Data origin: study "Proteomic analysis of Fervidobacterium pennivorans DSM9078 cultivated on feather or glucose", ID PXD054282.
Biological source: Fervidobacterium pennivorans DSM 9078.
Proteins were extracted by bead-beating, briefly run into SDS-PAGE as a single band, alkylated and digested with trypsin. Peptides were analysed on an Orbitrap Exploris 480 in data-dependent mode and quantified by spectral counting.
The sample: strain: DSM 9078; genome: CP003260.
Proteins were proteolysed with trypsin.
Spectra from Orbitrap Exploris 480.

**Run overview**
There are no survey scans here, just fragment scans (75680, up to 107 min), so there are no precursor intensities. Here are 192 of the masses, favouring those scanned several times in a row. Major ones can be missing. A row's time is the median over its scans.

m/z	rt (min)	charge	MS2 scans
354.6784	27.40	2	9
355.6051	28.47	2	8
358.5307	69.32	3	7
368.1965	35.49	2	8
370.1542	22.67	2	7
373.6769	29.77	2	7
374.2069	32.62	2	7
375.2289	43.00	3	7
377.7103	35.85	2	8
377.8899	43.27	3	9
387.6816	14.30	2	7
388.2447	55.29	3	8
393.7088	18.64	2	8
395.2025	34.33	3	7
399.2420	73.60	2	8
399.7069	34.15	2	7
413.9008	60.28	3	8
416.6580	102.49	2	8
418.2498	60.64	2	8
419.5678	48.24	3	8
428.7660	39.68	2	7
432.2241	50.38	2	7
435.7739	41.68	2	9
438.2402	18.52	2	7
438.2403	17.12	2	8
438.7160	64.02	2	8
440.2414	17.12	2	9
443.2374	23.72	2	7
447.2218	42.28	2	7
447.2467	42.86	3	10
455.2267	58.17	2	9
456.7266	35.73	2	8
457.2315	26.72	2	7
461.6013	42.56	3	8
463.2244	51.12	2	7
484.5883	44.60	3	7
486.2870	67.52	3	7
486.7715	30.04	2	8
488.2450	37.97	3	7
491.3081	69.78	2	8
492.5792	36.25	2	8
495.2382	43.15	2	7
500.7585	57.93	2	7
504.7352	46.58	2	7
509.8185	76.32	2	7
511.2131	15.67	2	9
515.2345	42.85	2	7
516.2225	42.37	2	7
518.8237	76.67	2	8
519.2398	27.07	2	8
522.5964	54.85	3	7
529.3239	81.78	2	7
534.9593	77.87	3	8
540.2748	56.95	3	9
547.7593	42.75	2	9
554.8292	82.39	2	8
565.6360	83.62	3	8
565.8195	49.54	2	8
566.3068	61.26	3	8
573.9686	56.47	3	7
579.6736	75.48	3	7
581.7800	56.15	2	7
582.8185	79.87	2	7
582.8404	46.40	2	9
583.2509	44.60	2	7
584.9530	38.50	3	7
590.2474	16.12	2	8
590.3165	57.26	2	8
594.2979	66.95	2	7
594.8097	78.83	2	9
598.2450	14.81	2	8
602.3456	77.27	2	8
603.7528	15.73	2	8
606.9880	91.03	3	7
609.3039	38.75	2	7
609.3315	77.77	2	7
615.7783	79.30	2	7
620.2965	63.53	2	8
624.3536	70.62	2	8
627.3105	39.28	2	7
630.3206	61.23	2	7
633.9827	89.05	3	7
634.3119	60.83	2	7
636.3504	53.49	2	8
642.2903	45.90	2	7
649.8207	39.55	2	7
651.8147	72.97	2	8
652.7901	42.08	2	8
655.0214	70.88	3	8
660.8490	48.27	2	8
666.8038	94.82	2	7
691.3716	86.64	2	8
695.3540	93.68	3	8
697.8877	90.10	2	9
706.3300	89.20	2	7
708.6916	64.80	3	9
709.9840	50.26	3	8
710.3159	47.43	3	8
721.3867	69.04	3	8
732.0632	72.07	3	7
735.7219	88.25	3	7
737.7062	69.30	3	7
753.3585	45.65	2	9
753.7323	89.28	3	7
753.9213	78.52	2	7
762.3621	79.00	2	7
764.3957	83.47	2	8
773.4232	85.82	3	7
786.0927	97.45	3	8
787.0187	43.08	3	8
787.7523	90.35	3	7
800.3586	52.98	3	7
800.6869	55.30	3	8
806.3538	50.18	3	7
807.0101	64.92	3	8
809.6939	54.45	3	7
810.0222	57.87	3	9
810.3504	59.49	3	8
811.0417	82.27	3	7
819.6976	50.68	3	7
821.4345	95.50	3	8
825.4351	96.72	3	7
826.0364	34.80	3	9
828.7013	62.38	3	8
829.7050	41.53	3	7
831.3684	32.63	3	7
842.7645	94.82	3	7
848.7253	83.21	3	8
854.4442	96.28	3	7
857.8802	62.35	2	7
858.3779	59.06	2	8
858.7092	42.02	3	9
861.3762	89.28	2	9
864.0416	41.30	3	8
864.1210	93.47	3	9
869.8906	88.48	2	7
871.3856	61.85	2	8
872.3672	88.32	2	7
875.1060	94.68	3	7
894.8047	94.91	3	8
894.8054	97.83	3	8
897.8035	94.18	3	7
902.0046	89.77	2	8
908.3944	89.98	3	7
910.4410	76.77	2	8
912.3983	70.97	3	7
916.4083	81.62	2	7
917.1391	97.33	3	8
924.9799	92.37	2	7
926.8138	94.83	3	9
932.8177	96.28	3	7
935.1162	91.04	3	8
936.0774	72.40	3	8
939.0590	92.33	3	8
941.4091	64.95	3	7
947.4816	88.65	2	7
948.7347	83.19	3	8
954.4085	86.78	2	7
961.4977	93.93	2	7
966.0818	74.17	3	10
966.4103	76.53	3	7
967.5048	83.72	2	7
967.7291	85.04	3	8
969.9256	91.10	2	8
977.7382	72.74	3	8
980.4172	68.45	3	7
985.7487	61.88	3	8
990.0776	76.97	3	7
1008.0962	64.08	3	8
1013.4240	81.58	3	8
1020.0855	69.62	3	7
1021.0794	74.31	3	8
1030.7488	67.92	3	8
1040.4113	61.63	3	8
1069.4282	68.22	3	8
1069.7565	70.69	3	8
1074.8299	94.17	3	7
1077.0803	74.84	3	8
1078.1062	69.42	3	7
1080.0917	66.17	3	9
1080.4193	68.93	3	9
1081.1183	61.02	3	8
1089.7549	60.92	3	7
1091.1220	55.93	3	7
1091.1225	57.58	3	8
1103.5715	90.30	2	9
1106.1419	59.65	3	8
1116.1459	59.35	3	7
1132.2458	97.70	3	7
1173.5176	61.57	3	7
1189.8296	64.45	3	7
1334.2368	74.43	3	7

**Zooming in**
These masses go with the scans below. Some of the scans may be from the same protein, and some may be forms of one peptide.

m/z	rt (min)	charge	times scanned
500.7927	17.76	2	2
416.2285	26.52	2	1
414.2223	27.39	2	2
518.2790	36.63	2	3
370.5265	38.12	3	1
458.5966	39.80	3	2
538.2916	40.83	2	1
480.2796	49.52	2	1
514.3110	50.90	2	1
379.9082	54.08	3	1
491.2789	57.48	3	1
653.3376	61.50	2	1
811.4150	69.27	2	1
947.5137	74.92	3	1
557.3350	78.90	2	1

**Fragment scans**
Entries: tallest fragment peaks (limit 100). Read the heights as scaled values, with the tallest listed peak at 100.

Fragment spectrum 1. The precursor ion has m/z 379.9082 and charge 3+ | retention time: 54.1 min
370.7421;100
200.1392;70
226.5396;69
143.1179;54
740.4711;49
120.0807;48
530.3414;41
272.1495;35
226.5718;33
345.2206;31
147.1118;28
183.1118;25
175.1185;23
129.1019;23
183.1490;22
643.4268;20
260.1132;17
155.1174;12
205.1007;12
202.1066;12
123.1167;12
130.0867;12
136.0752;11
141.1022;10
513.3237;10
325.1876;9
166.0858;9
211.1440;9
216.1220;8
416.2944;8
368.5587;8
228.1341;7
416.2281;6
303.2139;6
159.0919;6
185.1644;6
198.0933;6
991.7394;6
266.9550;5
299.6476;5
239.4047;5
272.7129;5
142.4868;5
Matched peaks: nothing assigned
Candidate sequences: unidentified

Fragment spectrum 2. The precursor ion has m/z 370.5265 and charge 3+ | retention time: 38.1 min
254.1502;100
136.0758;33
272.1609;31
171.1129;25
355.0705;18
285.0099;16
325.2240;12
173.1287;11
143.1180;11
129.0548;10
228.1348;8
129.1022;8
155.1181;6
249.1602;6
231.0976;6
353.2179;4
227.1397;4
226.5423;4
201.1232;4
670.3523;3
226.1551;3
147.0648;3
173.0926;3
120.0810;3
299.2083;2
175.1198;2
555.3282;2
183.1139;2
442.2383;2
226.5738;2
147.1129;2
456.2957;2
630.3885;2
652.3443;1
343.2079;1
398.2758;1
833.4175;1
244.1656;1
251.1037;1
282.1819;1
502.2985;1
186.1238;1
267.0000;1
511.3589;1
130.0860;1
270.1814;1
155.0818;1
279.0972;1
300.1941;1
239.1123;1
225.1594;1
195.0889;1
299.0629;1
Matched peaks:
y1: 147.1129
y4: 442.2383
y5: 555.3282
y6: 670.3523
y7: 833.4175
y1-H2O: 129.1022
y1-NH3: 130.0860
y6-H2O: 652.3443
a2: 249.1602
imm. Y: 136.0758
Candidate sequences:
1. YLYDLGHTK | strong, 90%
Source protein: Transcriptional regulator (Ferpe_0818, H9UBP1)

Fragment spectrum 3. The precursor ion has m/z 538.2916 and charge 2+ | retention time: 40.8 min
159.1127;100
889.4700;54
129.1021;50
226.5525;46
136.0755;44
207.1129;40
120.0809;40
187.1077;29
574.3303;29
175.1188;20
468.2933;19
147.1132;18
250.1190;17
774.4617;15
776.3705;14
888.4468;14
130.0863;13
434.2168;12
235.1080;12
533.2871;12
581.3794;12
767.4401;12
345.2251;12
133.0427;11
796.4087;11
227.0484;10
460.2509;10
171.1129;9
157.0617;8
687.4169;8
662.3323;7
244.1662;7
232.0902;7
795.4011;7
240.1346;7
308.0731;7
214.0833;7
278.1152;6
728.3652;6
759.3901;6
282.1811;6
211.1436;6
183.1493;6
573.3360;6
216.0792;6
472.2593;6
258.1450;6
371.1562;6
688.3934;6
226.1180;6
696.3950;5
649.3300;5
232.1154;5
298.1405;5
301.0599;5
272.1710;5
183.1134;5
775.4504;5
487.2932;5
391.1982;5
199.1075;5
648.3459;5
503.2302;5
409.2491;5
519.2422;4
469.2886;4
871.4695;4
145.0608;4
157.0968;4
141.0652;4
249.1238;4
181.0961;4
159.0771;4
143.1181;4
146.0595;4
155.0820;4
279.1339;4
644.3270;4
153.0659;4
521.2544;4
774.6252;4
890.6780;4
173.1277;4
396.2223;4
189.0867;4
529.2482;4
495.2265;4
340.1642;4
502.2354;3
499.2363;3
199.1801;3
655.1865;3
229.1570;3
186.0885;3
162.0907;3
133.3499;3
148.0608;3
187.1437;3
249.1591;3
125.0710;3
Matched peaks:
y1: 175.1188
y4: 487.2932
y5: 574.3303
y6: 687.4169
y7: 774.4617
y8: 889.4700
b2: 187.1077
y4-H2O: 469.2886
y8-H2O: 871.4695
b4-H2O: 371.1562
a2: 159.1127
Candidate sequences:
1. SVDSLSAQIR | very strong, 98%
Source protein: LysM domain-containing protein (Ferpe_2043, H9UEZ7)

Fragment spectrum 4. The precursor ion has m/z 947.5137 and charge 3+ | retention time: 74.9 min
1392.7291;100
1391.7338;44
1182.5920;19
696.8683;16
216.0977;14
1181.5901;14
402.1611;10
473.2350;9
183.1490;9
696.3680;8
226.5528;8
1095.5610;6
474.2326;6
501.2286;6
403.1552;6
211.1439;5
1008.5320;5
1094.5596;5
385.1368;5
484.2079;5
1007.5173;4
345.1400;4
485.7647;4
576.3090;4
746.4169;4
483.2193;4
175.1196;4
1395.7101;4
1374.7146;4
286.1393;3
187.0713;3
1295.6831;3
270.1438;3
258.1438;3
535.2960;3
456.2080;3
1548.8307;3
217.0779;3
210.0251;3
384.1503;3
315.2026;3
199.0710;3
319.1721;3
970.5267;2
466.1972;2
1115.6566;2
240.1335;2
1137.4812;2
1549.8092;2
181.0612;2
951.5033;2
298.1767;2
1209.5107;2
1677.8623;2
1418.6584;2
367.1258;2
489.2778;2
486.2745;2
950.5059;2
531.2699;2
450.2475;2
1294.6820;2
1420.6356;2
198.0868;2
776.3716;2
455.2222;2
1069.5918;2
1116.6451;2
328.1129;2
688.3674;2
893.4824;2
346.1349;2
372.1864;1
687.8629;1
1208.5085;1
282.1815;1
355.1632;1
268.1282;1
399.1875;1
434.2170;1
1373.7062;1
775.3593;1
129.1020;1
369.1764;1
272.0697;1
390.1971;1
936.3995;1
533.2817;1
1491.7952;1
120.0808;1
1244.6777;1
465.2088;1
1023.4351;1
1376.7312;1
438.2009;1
Matched peaks:
y3: 315.2026
y11: 1115.6566
y12: 1244.6777
b10²⁺: 450.2475
b11: 970.5267
b11²⁺: 485.7647
b12: 1069.5918
b12²⁺: 535.2960
y3-NH3: 298.1767
a2: 129.1020
Candidate sequences:
1. VGHHAVVAAGAVVVDDVEPYTVVAGIPAK | weak, 60%
Source protein: 2,3,4,5-tetrahydropyridine-2,6-dicarboxylate N-acetyltransferase (dapH, H9UAB1), if the peptide is right

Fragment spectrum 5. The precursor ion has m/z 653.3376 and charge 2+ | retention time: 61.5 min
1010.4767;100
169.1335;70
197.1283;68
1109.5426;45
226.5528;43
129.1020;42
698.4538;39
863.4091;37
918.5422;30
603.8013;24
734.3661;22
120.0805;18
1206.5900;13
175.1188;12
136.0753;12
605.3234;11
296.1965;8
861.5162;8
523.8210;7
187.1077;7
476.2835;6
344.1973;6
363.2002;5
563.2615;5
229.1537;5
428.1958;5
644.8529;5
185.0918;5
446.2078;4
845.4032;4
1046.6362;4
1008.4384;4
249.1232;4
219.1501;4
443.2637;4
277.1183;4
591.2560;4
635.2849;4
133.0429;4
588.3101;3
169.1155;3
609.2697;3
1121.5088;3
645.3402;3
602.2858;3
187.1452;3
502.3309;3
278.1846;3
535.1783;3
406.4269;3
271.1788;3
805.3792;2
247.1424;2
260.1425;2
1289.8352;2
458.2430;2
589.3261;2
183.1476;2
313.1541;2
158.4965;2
Matched peaks:
y1: 175.1188
y3: 363.2002
y4: 476.2835
y5: 605.3234
y6: 734.3661
y7: 863.4091
y8: 1010.4767
y9: 1109.5426
y10: 1206.5900
y10²⁺: 603.8013
b2: 197.1283
b3: 296.1965
b4: 443.2637
y7-H2O: 845.4032
b3-H2O: 278.1846
a2: 169.1335
internal-VF-CO: 219.1501
internal-VF: 247.1424
internal-FE-CO: 249.1232
internal-FE: 277.1183
internal-PVF: 344.1973
imm. F: 120.0805
Candidate sequences:
1. VPVFEEEITSR | very strong, 99%
Source protein: Uncharacterized protein (Ferpe_1834, H9UEE2)

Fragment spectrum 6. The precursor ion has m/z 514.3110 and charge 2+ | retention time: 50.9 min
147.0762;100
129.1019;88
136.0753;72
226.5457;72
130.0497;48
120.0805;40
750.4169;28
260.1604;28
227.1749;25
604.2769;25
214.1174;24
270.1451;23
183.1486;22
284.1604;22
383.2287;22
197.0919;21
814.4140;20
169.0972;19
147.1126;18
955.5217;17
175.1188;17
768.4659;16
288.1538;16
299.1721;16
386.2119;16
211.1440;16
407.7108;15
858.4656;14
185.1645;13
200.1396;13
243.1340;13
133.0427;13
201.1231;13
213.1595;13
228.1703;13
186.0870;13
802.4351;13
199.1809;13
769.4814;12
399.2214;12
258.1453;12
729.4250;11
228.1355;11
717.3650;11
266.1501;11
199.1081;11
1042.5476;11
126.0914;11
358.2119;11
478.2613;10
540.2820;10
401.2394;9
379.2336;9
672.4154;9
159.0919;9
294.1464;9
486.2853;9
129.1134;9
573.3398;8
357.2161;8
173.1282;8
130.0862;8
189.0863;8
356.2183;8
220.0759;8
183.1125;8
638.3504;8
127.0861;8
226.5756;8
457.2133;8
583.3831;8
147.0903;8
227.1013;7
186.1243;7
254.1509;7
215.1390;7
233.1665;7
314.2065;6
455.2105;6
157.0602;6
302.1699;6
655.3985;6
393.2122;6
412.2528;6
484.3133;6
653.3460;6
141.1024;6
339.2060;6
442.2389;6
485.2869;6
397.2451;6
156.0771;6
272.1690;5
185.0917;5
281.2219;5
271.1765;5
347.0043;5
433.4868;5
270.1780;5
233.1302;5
Matched peaks:
y1: 175.1188
y2: 272.1690
y5: 573.3398
y6: 672.4154
b2: 243.1340
b3: 356.2183
b6: 655.3985
y4-H2O: 442.2389
y7-NH3: 768.4659
a2: 215.1390
imm. R: 129.1134
Candidate sequences:
1. EILVISTPR | weak, 60%
Source protein: Glucose-1-phosphate thymidylyltransferase (rfbA, A0A7C4RXJ0), if the peptide is right

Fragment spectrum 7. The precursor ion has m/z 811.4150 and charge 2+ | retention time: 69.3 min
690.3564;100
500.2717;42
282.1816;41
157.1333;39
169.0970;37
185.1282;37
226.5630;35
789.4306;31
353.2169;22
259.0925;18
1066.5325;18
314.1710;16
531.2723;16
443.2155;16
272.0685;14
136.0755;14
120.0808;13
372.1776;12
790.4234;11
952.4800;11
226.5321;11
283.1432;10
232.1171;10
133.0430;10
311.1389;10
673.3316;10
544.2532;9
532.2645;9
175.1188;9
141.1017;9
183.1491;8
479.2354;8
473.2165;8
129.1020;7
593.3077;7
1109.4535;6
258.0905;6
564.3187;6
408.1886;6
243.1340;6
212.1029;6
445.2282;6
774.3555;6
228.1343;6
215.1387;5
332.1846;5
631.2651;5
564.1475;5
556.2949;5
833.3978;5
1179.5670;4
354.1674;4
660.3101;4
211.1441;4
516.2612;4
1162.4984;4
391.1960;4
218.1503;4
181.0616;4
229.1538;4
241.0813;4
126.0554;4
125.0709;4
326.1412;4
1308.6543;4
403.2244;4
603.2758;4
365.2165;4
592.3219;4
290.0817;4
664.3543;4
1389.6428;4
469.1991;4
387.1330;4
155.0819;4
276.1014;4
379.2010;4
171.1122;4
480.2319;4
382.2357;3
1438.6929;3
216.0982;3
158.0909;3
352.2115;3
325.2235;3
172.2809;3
Matched peaks:
y2: 218.1503
y3: 365.2165
y5: 593.3077
y6: 690.3564
y7: 789.4306
y8: 952.4800
y9: 1066.5325
y11: 1308.6543
b2: 185.1282
b3: 314.1710
b4: 443.2155
b5: 556.2949
b7: 833.3978
y1-H2O: 129.1020
y6-NH3: 673.3316
a2: 157.1333
internal-IEE-H2O: 354.1674
internal-IEE: 372.1776
internal-LNY: 391.1960
internal-PNNF: 473.2165
internal-PNNFA: 544.2532
imm. F: 120.0808
imm. Y: 136.0755
Candidate sequences:
1. AIEELNYVPNNFAK | very strong, 99%
Source protein: Transcriptional regulator (Ferpe_0818, H9UBP1)

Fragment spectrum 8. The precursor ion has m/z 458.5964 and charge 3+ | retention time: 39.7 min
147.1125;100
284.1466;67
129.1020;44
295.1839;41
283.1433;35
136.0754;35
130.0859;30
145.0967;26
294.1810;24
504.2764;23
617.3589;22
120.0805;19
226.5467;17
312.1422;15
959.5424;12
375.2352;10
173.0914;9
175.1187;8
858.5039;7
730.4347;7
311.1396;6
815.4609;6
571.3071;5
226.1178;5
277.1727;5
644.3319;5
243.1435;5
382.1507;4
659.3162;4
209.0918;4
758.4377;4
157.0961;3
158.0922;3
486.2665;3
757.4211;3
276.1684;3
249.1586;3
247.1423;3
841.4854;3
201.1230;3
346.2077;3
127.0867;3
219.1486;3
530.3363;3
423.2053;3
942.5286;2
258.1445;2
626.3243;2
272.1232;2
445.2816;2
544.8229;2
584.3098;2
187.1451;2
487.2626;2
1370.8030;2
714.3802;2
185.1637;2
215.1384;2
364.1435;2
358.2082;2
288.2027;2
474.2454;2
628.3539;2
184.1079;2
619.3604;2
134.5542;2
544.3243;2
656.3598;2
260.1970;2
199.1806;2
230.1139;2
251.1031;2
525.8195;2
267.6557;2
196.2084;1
Matched peaks:
y1: 175.1187
y2: 288.2027
y3: 375.2352
y4: 504.2764
y5: 617.3589
y6: 730.4347
y7: 858.5039
y8: 959.5424
y9²⁺: 544.3243
b2: 173.0914
b6: 644.3319
b7: 757.4211
y1-NH3: 158.0922
y3-NH3: 358.2082
y4-H2O: 486.2665
y7-NH3: 841.4854
y8-NH3: 942.5286
y11-NH3²⁺: 628.3539
b6-H2O: 626.3243
a2: 145.0967
y9²⁺ M+1: 544.8229
Candidate sequences:
1. TANKTQILESLR | very strong, 99%
Source protein: 2,3,4,5-tetrahydropyridine-2,6-dicarboxylate N-acetyltransferase (dapH, H9UAB1)

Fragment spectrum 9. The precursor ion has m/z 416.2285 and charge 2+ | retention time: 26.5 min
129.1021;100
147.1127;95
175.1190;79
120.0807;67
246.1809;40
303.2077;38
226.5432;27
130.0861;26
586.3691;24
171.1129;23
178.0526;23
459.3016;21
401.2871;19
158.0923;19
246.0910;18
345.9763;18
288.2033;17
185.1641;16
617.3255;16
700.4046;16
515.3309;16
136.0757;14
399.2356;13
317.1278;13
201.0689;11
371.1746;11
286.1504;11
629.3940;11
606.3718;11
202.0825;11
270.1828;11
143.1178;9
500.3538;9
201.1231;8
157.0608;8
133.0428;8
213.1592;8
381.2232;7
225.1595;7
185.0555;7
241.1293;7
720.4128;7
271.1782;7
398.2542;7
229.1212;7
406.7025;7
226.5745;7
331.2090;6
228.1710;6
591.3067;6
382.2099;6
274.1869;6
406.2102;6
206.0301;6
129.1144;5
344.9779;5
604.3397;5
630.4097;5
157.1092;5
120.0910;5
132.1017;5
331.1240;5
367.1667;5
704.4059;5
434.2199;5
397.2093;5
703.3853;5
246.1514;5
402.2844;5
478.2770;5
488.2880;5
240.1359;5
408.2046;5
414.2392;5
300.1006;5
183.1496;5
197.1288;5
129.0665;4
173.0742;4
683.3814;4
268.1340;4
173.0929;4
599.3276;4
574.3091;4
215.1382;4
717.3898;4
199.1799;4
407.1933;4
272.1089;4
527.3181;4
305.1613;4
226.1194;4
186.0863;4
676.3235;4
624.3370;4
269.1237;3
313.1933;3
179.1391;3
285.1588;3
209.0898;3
Matched peaks:
y1: 175.1190
y5: 515.3309
y6: 586.3691
y7: 700.4046
b2: 246.0910
b3: 317.1278
y1-H2O: 157.1092
y1-NH3: 158.0923
y3-NH3: 286.1504
y4-H2O: 398.2542
y4-NH3: 399.2356
y7-NH3: 683.3814
b3-NH3: 300.1006
imm. R: 129.1144
Candidate sequences:
1. MNAVIGAR | very strong, 98%
Source protein: 2,3,4,5-tetrahydropyridine-2,6-dicarboxylate N-acetyltransferase (dapH, H9UAB1)

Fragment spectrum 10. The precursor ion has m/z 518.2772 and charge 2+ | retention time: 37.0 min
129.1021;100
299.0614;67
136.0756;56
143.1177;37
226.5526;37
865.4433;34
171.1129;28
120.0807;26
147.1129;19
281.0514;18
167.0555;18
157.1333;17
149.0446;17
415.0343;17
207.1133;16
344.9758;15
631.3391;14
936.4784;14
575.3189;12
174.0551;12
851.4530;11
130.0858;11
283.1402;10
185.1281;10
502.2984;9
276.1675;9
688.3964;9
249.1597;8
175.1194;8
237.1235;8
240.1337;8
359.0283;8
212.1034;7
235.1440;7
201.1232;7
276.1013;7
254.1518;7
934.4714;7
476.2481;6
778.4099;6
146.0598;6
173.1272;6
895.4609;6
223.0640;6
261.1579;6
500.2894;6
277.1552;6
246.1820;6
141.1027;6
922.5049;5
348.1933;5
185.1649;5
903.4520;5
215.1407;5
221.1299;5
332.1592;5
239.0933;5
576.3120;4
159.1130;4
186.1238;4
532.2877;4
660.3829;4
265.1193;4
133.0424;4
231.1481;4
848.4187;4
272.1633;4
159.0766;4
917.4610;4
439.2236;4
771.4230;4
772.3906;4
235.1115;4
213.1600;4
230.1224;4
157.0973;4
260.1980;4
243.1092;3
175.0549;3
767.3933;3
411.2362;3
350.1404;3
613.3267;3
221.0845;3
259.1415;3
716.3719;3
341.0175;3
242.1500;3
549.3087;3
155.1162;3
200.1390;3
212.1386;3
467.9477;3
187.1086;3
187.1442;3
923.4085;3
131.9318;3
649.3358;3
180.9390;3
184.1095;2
Matched peaks:
y1: 147.1129
y2: 260.1980
y4: 502.2984
y5: 631.3391
y6: 778.4099
y7: 865.4433
y8: 936.4784
b2: 171.1129
y1-H2O: 129.1021
y1-NH3: 130.0858
y5-H2O: 613.3267
y7-NH3: 848.4187
b3-H2O: 240.1337
a2: 143.1177
imm. F: 120.0807
Candidate sequences:
1. VASFENQLK | very strong, 99%
Source protein: LysM domain-containing protein (Ferpe_2043, H9UEZ7)

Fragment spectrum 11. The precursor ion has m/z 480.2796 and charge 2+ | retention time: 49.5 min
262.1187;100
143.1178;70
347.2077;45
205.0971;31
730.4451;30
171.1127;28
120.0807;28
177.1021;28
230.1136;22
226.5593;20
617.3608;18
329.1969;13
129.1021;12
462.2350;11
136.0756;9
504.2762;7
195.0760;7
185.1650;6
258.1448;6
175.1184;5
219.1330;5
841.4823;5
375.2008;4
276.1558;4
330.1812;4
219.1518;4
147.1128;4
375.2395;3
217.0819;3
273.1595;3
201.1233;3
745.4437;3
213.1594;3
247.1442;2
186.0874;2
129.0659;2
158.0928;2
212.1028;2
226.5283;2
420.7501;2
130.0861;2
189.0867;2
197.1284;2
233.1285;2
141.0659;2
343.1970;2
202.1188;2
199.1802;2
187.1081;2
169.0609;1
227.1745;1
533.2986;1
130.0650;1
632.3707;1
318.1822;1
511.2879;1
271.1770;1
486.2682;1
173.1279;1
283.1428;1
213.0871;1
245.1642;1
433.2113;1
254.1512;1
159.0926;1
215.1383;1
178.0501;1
Against scan 8, the neutral mass is about 414.22 Da lighter. Recurring here: that scan's y1, y3, y4, y5 and y6. Shifted by that mass: scan 8's b6 to 230.1136 (b2 here), b7 to 343.1970 (b3 here).
Matched peaks:
y1: 175.1184
y3: 375.2395
y4: 504.2762
y5: 617.3608
y6: 730.4451
b2: 230.1136
b3: 343.1970
y1-NH3: 158.0928
y2-NH3: 271.1770
y4-H2O: 486.2682
y7-NH3: 841.4823
y7-H2O²⁺: 420.7501
b2-H2O: 212.1028
b2-NH3: 213.0871
a2: 202.1188
Candidate sequences:
1. TQILESLR | very strong, 99%
Source protein: 2,3,4,5-tetrahydropyridine-2,6-dicarboxylate N-acetyltransferase (dapH, H9UAB1)

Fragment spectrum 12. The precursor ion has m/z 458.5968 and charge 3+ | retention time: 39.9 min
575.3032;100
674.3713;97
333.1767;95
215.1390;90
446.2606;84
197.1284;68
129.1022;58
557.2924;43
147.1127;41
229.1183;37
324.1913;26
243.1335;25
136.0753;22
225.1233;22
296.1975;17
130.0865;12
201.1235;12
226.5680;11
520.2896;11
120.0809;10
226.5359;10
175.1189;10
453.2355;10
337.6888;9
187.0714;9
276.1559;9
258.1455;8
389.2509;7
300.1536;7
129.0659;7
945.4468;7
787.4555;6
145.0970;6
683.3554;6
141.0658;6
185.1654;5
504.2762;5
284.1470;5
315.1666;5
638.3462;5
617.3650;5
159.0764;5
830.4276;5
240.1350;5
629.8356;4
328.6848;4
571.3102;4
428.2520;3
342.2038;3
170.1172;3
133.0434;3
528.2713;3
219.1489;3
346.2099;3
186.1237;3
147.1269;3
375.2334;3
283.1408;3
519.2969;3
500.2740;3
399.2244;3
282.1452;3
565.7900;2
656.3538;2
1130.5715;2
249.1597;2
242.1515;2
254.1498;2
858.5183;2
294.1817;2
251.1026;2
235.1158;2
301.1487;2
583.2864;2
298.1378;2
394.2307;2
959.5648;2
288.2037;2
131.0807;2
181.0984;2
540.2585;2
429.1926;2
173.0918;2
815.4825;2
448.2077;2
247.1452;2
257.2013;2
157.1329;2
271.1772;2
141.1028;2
The same precursor as scan 8 and at about the same time. Recurring here: scan 8's b2, y1, y2, y3, y4, y5 and y7.
Matched peaks:
y1: 175.1189
y2: 288.2037
y3: 375.2334
y4: 504.2762
y5: 617.3650
y7: 858.5183
y8: 959.5648
b2: 173.0918
b9²⁺: 500.2740
y2-NH3: 271.1772
a2: 145.0970
Candidate sequences:
1. TANKTQILESLR | strong, 90%
Source protein: 2,3,4,5-tetrahydropyridine-2,6-dicarboxylate N-acetyltransferase (dapH, H9UAB1)
Likely co-fragmented peptide: LKGKDFYMTLR/3 at m/z 457.92, with y3 389.2509, y4 520.2896, y5 683.3554, y6 830.4276, y7 945.4468, y9 1130.5715

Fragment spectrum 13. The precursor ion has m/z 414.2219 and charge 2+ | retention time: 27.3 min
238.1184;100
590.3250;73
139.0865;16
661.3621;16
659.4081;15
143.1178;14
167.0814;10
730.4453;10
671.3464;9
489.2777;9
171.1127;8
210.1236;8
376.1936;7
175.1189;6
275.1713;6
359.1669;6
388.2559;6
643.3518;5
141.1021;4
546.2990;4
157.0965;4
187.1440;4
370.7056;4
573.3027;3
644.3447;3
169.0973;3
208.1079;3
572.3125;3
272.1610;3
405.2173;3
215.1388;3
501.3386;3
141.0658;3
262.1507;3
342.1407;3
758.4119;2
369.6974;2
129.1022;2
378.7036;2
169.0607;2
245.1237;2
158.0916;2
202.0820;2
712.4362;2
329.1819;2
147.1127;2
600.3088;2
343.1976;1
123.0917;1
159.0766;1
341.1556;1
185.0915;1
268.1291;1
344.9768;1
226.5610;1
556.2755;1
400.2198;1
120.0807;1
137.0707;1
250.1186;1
Matched peaks:
y1: 175.1189
y6²⁺: 378.7036
b2: 171.1127
b5: 556.2755
y1-NH3: 158.0916
y6-H2O²⁺: 369.6974
a2: 143.1178
p-H2O²⁺: 405.2173
Candidate sequences:
1. AVQQEPR | very weak, 35%
Source protein: Glucose-1-phosphate thymidylyltransferase (rfbA, A0A7C4RXJ0), if the peptide is right

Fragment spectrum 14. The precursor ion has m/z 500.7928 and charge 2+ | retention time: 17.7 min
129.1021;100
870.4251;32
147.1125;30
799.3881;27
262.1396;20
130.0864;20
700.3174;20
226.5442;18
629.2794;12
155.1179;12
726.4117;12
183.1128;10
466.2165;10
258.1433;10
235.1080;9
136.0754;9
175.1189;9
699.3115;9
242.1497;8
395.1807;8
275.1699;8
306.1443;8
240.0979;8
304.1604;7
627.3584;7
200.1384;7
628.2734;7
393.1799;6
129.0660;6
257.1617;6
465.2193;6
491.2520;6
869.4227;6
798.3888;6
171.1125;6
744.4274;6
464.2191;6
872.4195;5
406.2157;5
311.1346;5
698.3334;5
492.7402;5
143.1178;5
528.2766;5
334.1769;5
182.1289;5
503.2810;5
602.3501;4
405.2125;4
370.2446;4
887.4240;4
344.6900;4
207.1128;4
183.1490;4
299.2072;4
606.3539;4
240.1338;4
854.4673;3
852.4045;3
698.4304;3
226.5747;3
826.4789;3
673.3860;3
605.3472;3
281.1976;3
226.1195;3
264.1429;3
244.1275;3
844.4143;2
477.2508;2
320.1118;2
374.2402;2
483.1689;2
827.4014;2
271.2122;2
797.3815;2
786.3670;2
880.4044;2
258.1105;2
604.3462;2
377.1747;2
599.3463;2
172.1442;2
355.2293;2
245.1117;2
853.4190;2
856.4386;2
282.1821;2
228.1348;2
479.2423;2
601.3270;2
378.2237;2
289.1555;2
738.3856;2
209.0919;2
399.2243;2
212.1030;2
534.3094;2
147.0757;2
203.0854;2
Matched peaks:
y1: 147.1125
y2: 275.1699
y6: 744.4274
b2: 257.1617
b3: 370.2446
b6: 726.4117
b7: 854.4673
y1-H2O: 129.1021
y1-NH3: 130.0864
y2-NH3: 258.1433
b2-NH3: 240.1338
a7: 826.4789
Candidate sequences:
1. KQIENLQK | weak, 45%
2. RLEEVVQK | very weak, 25%
Another sequence also explains some of the peaks.
Source protein: LysM domain-containing protein (Ferpe_2043, H9UEZ7), if the peptide is right

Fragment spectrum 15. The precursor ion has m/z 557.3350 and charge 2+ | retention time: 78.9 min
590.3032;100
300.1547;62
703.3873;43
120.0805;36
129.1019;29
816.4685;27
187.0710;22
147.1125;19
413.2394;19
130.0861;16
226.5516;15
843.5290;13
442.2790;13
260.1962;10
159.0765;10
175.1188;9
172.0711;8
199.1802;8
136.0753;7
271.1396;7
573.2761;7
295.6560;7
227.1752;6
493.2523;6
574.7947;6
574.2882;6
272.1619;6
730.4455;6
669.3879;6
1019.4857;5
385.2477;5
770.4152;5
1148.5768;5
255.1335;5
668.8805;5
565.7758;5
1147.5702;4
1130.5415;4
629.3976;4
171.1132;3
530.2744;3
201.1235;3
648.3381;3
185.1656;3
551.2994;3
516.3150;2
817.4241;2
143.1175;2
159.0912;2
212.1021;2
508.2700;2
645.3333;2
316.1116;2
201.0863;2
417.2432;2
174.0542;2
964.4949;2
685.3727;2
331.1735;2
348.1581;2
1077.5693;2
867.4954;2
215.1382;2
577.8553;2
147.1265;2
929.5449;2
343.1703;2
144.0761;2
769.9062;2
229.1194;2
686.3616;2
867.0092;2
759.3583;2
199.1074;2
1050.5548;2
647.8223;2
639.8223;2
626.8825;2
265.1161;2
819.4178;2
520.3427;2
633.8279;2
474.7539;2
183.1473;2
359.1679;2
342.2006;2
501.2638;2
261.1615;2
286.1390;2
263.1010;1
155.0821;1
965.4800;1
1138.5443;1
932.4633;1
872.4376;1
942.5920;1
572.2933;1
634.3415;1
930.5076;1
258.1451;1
Matched peaks:
y1: 175.1188
y3: 417.2432
y4: 516.3150
y5: 629.3976
y6: 730.4455
y7: 843.5290
y8: 942.5920
b2: 172.0711
b3: 271.1396
a2: 144.0761
Candidate sequences:
1. NGVLTLVLER | strong, 85%
Source protein: Adenosyl-chloride synthase (Ferpe_0318, H9UAB6)

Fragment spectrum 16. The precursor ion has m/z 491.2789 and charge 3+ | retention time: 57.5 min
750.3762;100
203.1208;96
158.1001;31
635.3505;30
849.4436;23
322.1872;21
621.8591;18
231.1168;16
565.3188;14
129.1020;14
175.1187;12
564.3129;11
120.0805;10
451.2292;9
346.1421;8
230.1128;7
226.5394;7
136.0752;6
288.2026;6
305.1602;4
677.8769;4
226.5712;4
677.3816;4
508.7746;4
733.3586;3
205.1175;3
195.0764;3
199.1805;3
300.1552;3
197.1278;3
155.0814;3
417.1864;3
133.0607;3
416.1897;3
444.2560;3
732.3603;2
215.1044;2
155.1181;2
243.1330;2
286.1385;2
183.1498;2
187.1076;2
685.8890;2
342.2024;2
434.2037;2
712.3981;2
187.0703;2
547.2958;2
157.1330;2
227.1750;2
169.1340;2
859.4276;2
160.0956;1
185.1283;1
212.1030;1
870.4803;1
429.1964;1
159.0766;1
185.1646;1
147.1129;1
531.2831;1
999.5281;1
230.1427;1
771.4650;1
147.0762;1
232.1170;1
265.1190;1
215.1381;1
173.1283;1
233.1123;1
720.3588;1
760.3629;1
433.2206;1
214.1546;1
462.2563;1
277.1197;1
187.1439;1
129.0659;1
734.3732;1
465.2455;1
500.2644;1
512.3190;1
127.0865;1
Matched peaks:
y1: 175.1187
y4: 531.2831
y7²⁺: 444.2560
y8²⁺: 508.7746
y9²⁺: 565.3188
y10²⁺: 621.8591
y11²⁺: 685.8890
b2: 230.1128
y7-NH3: 870.4803
y8-NH3: 999.5281
y8-NH3²⁺: 500.2644
y11-NH3²⁺: 677.3816
b2-H2O: 212.1030
y11-NH3²⁺ M+1: 677.8769
Candidate sequences:
1. TQILESLREINR | strong, 90%
Source protein: 2,3,4,5-tetrahydropyridine-2,6-dicarboxylate N-acetyltransferase (dapH, H9UAB1)
Likely co-fragmented peptide: MVDAIEFR/2 at m/z 490.75, with b2 231.1168, y2 322.1872, b3 346.1421, y3 451.2292, y4 564.3129, y5 635.3505, y6 750.3762, y7 849.4436

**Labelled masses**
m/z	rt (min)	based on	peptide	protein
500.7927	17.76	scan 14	KQIENLQK (only a guess)	LysM domain-containing protein (H9UEZ7), if the peptide is right
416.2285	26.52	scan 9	MNAVIGAR	dapH
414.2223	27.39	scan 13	AVQQEPR (only a guess)	rfbA, if the peptide is right
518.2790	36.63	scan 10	VASFENQLK	LysM domain-containing protein (H9UEZ7)
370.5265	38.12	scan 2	YLYDLGHTK	Transcriptional regulator (H9UBP1)
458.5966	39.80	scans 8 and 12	TANKTQILESLR	dapH
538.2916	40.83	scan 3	SVDSLSAQIR	LysM domain-containing protein (H9UEZ7)
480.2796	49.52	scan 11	TQILESLR	dapH
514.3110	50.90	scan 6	EILVISTPR (uncertain)	rfbA, if the peptide is right
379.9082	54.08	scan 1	unknown	-
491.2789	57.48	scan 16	TQILESLREINR	dapH
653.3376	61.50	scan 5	VPVFEEEITSR	Uncharacterized protein (H9UEE2)
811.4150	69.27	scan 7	AIEELNYVPNNFAK	Transcriptional regulator (H9UBP1)
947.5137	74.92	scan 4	VGHHAVVAAGAVVVDDVEPYTVVAGIPAK (uncertain)	dapH, if the peptide is right
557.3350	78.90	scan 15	NGVLTLVLER	Adenosyl-chloride synthase (H9UAB6)

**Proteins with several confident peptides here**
- Scans 2 and 7: 2 peptides of Transcriptional regulator (Ferpe_0818, H9UBP1). These scans cover residues 39-52 and 170-178 of its 338 residues.
- Scans 3 and 10: 2 peptides of LysM domain-containing protein (Ferpe_2043, H9UEZ7). These scans cover residues 154-162 and 170-179 of its 494 residues. Scan 14 may belong here too.
- Scans 8, 9, 11, 12 and 16: 4 peptides of 2,3,4,5-tetrahydropyridine-2,6-dicarboxylate N-acetyltransferase (dapH, H9UAB1). These scans cover residues 142-149 and 233-248 of its 248 residues. Scan 4 may belong here too.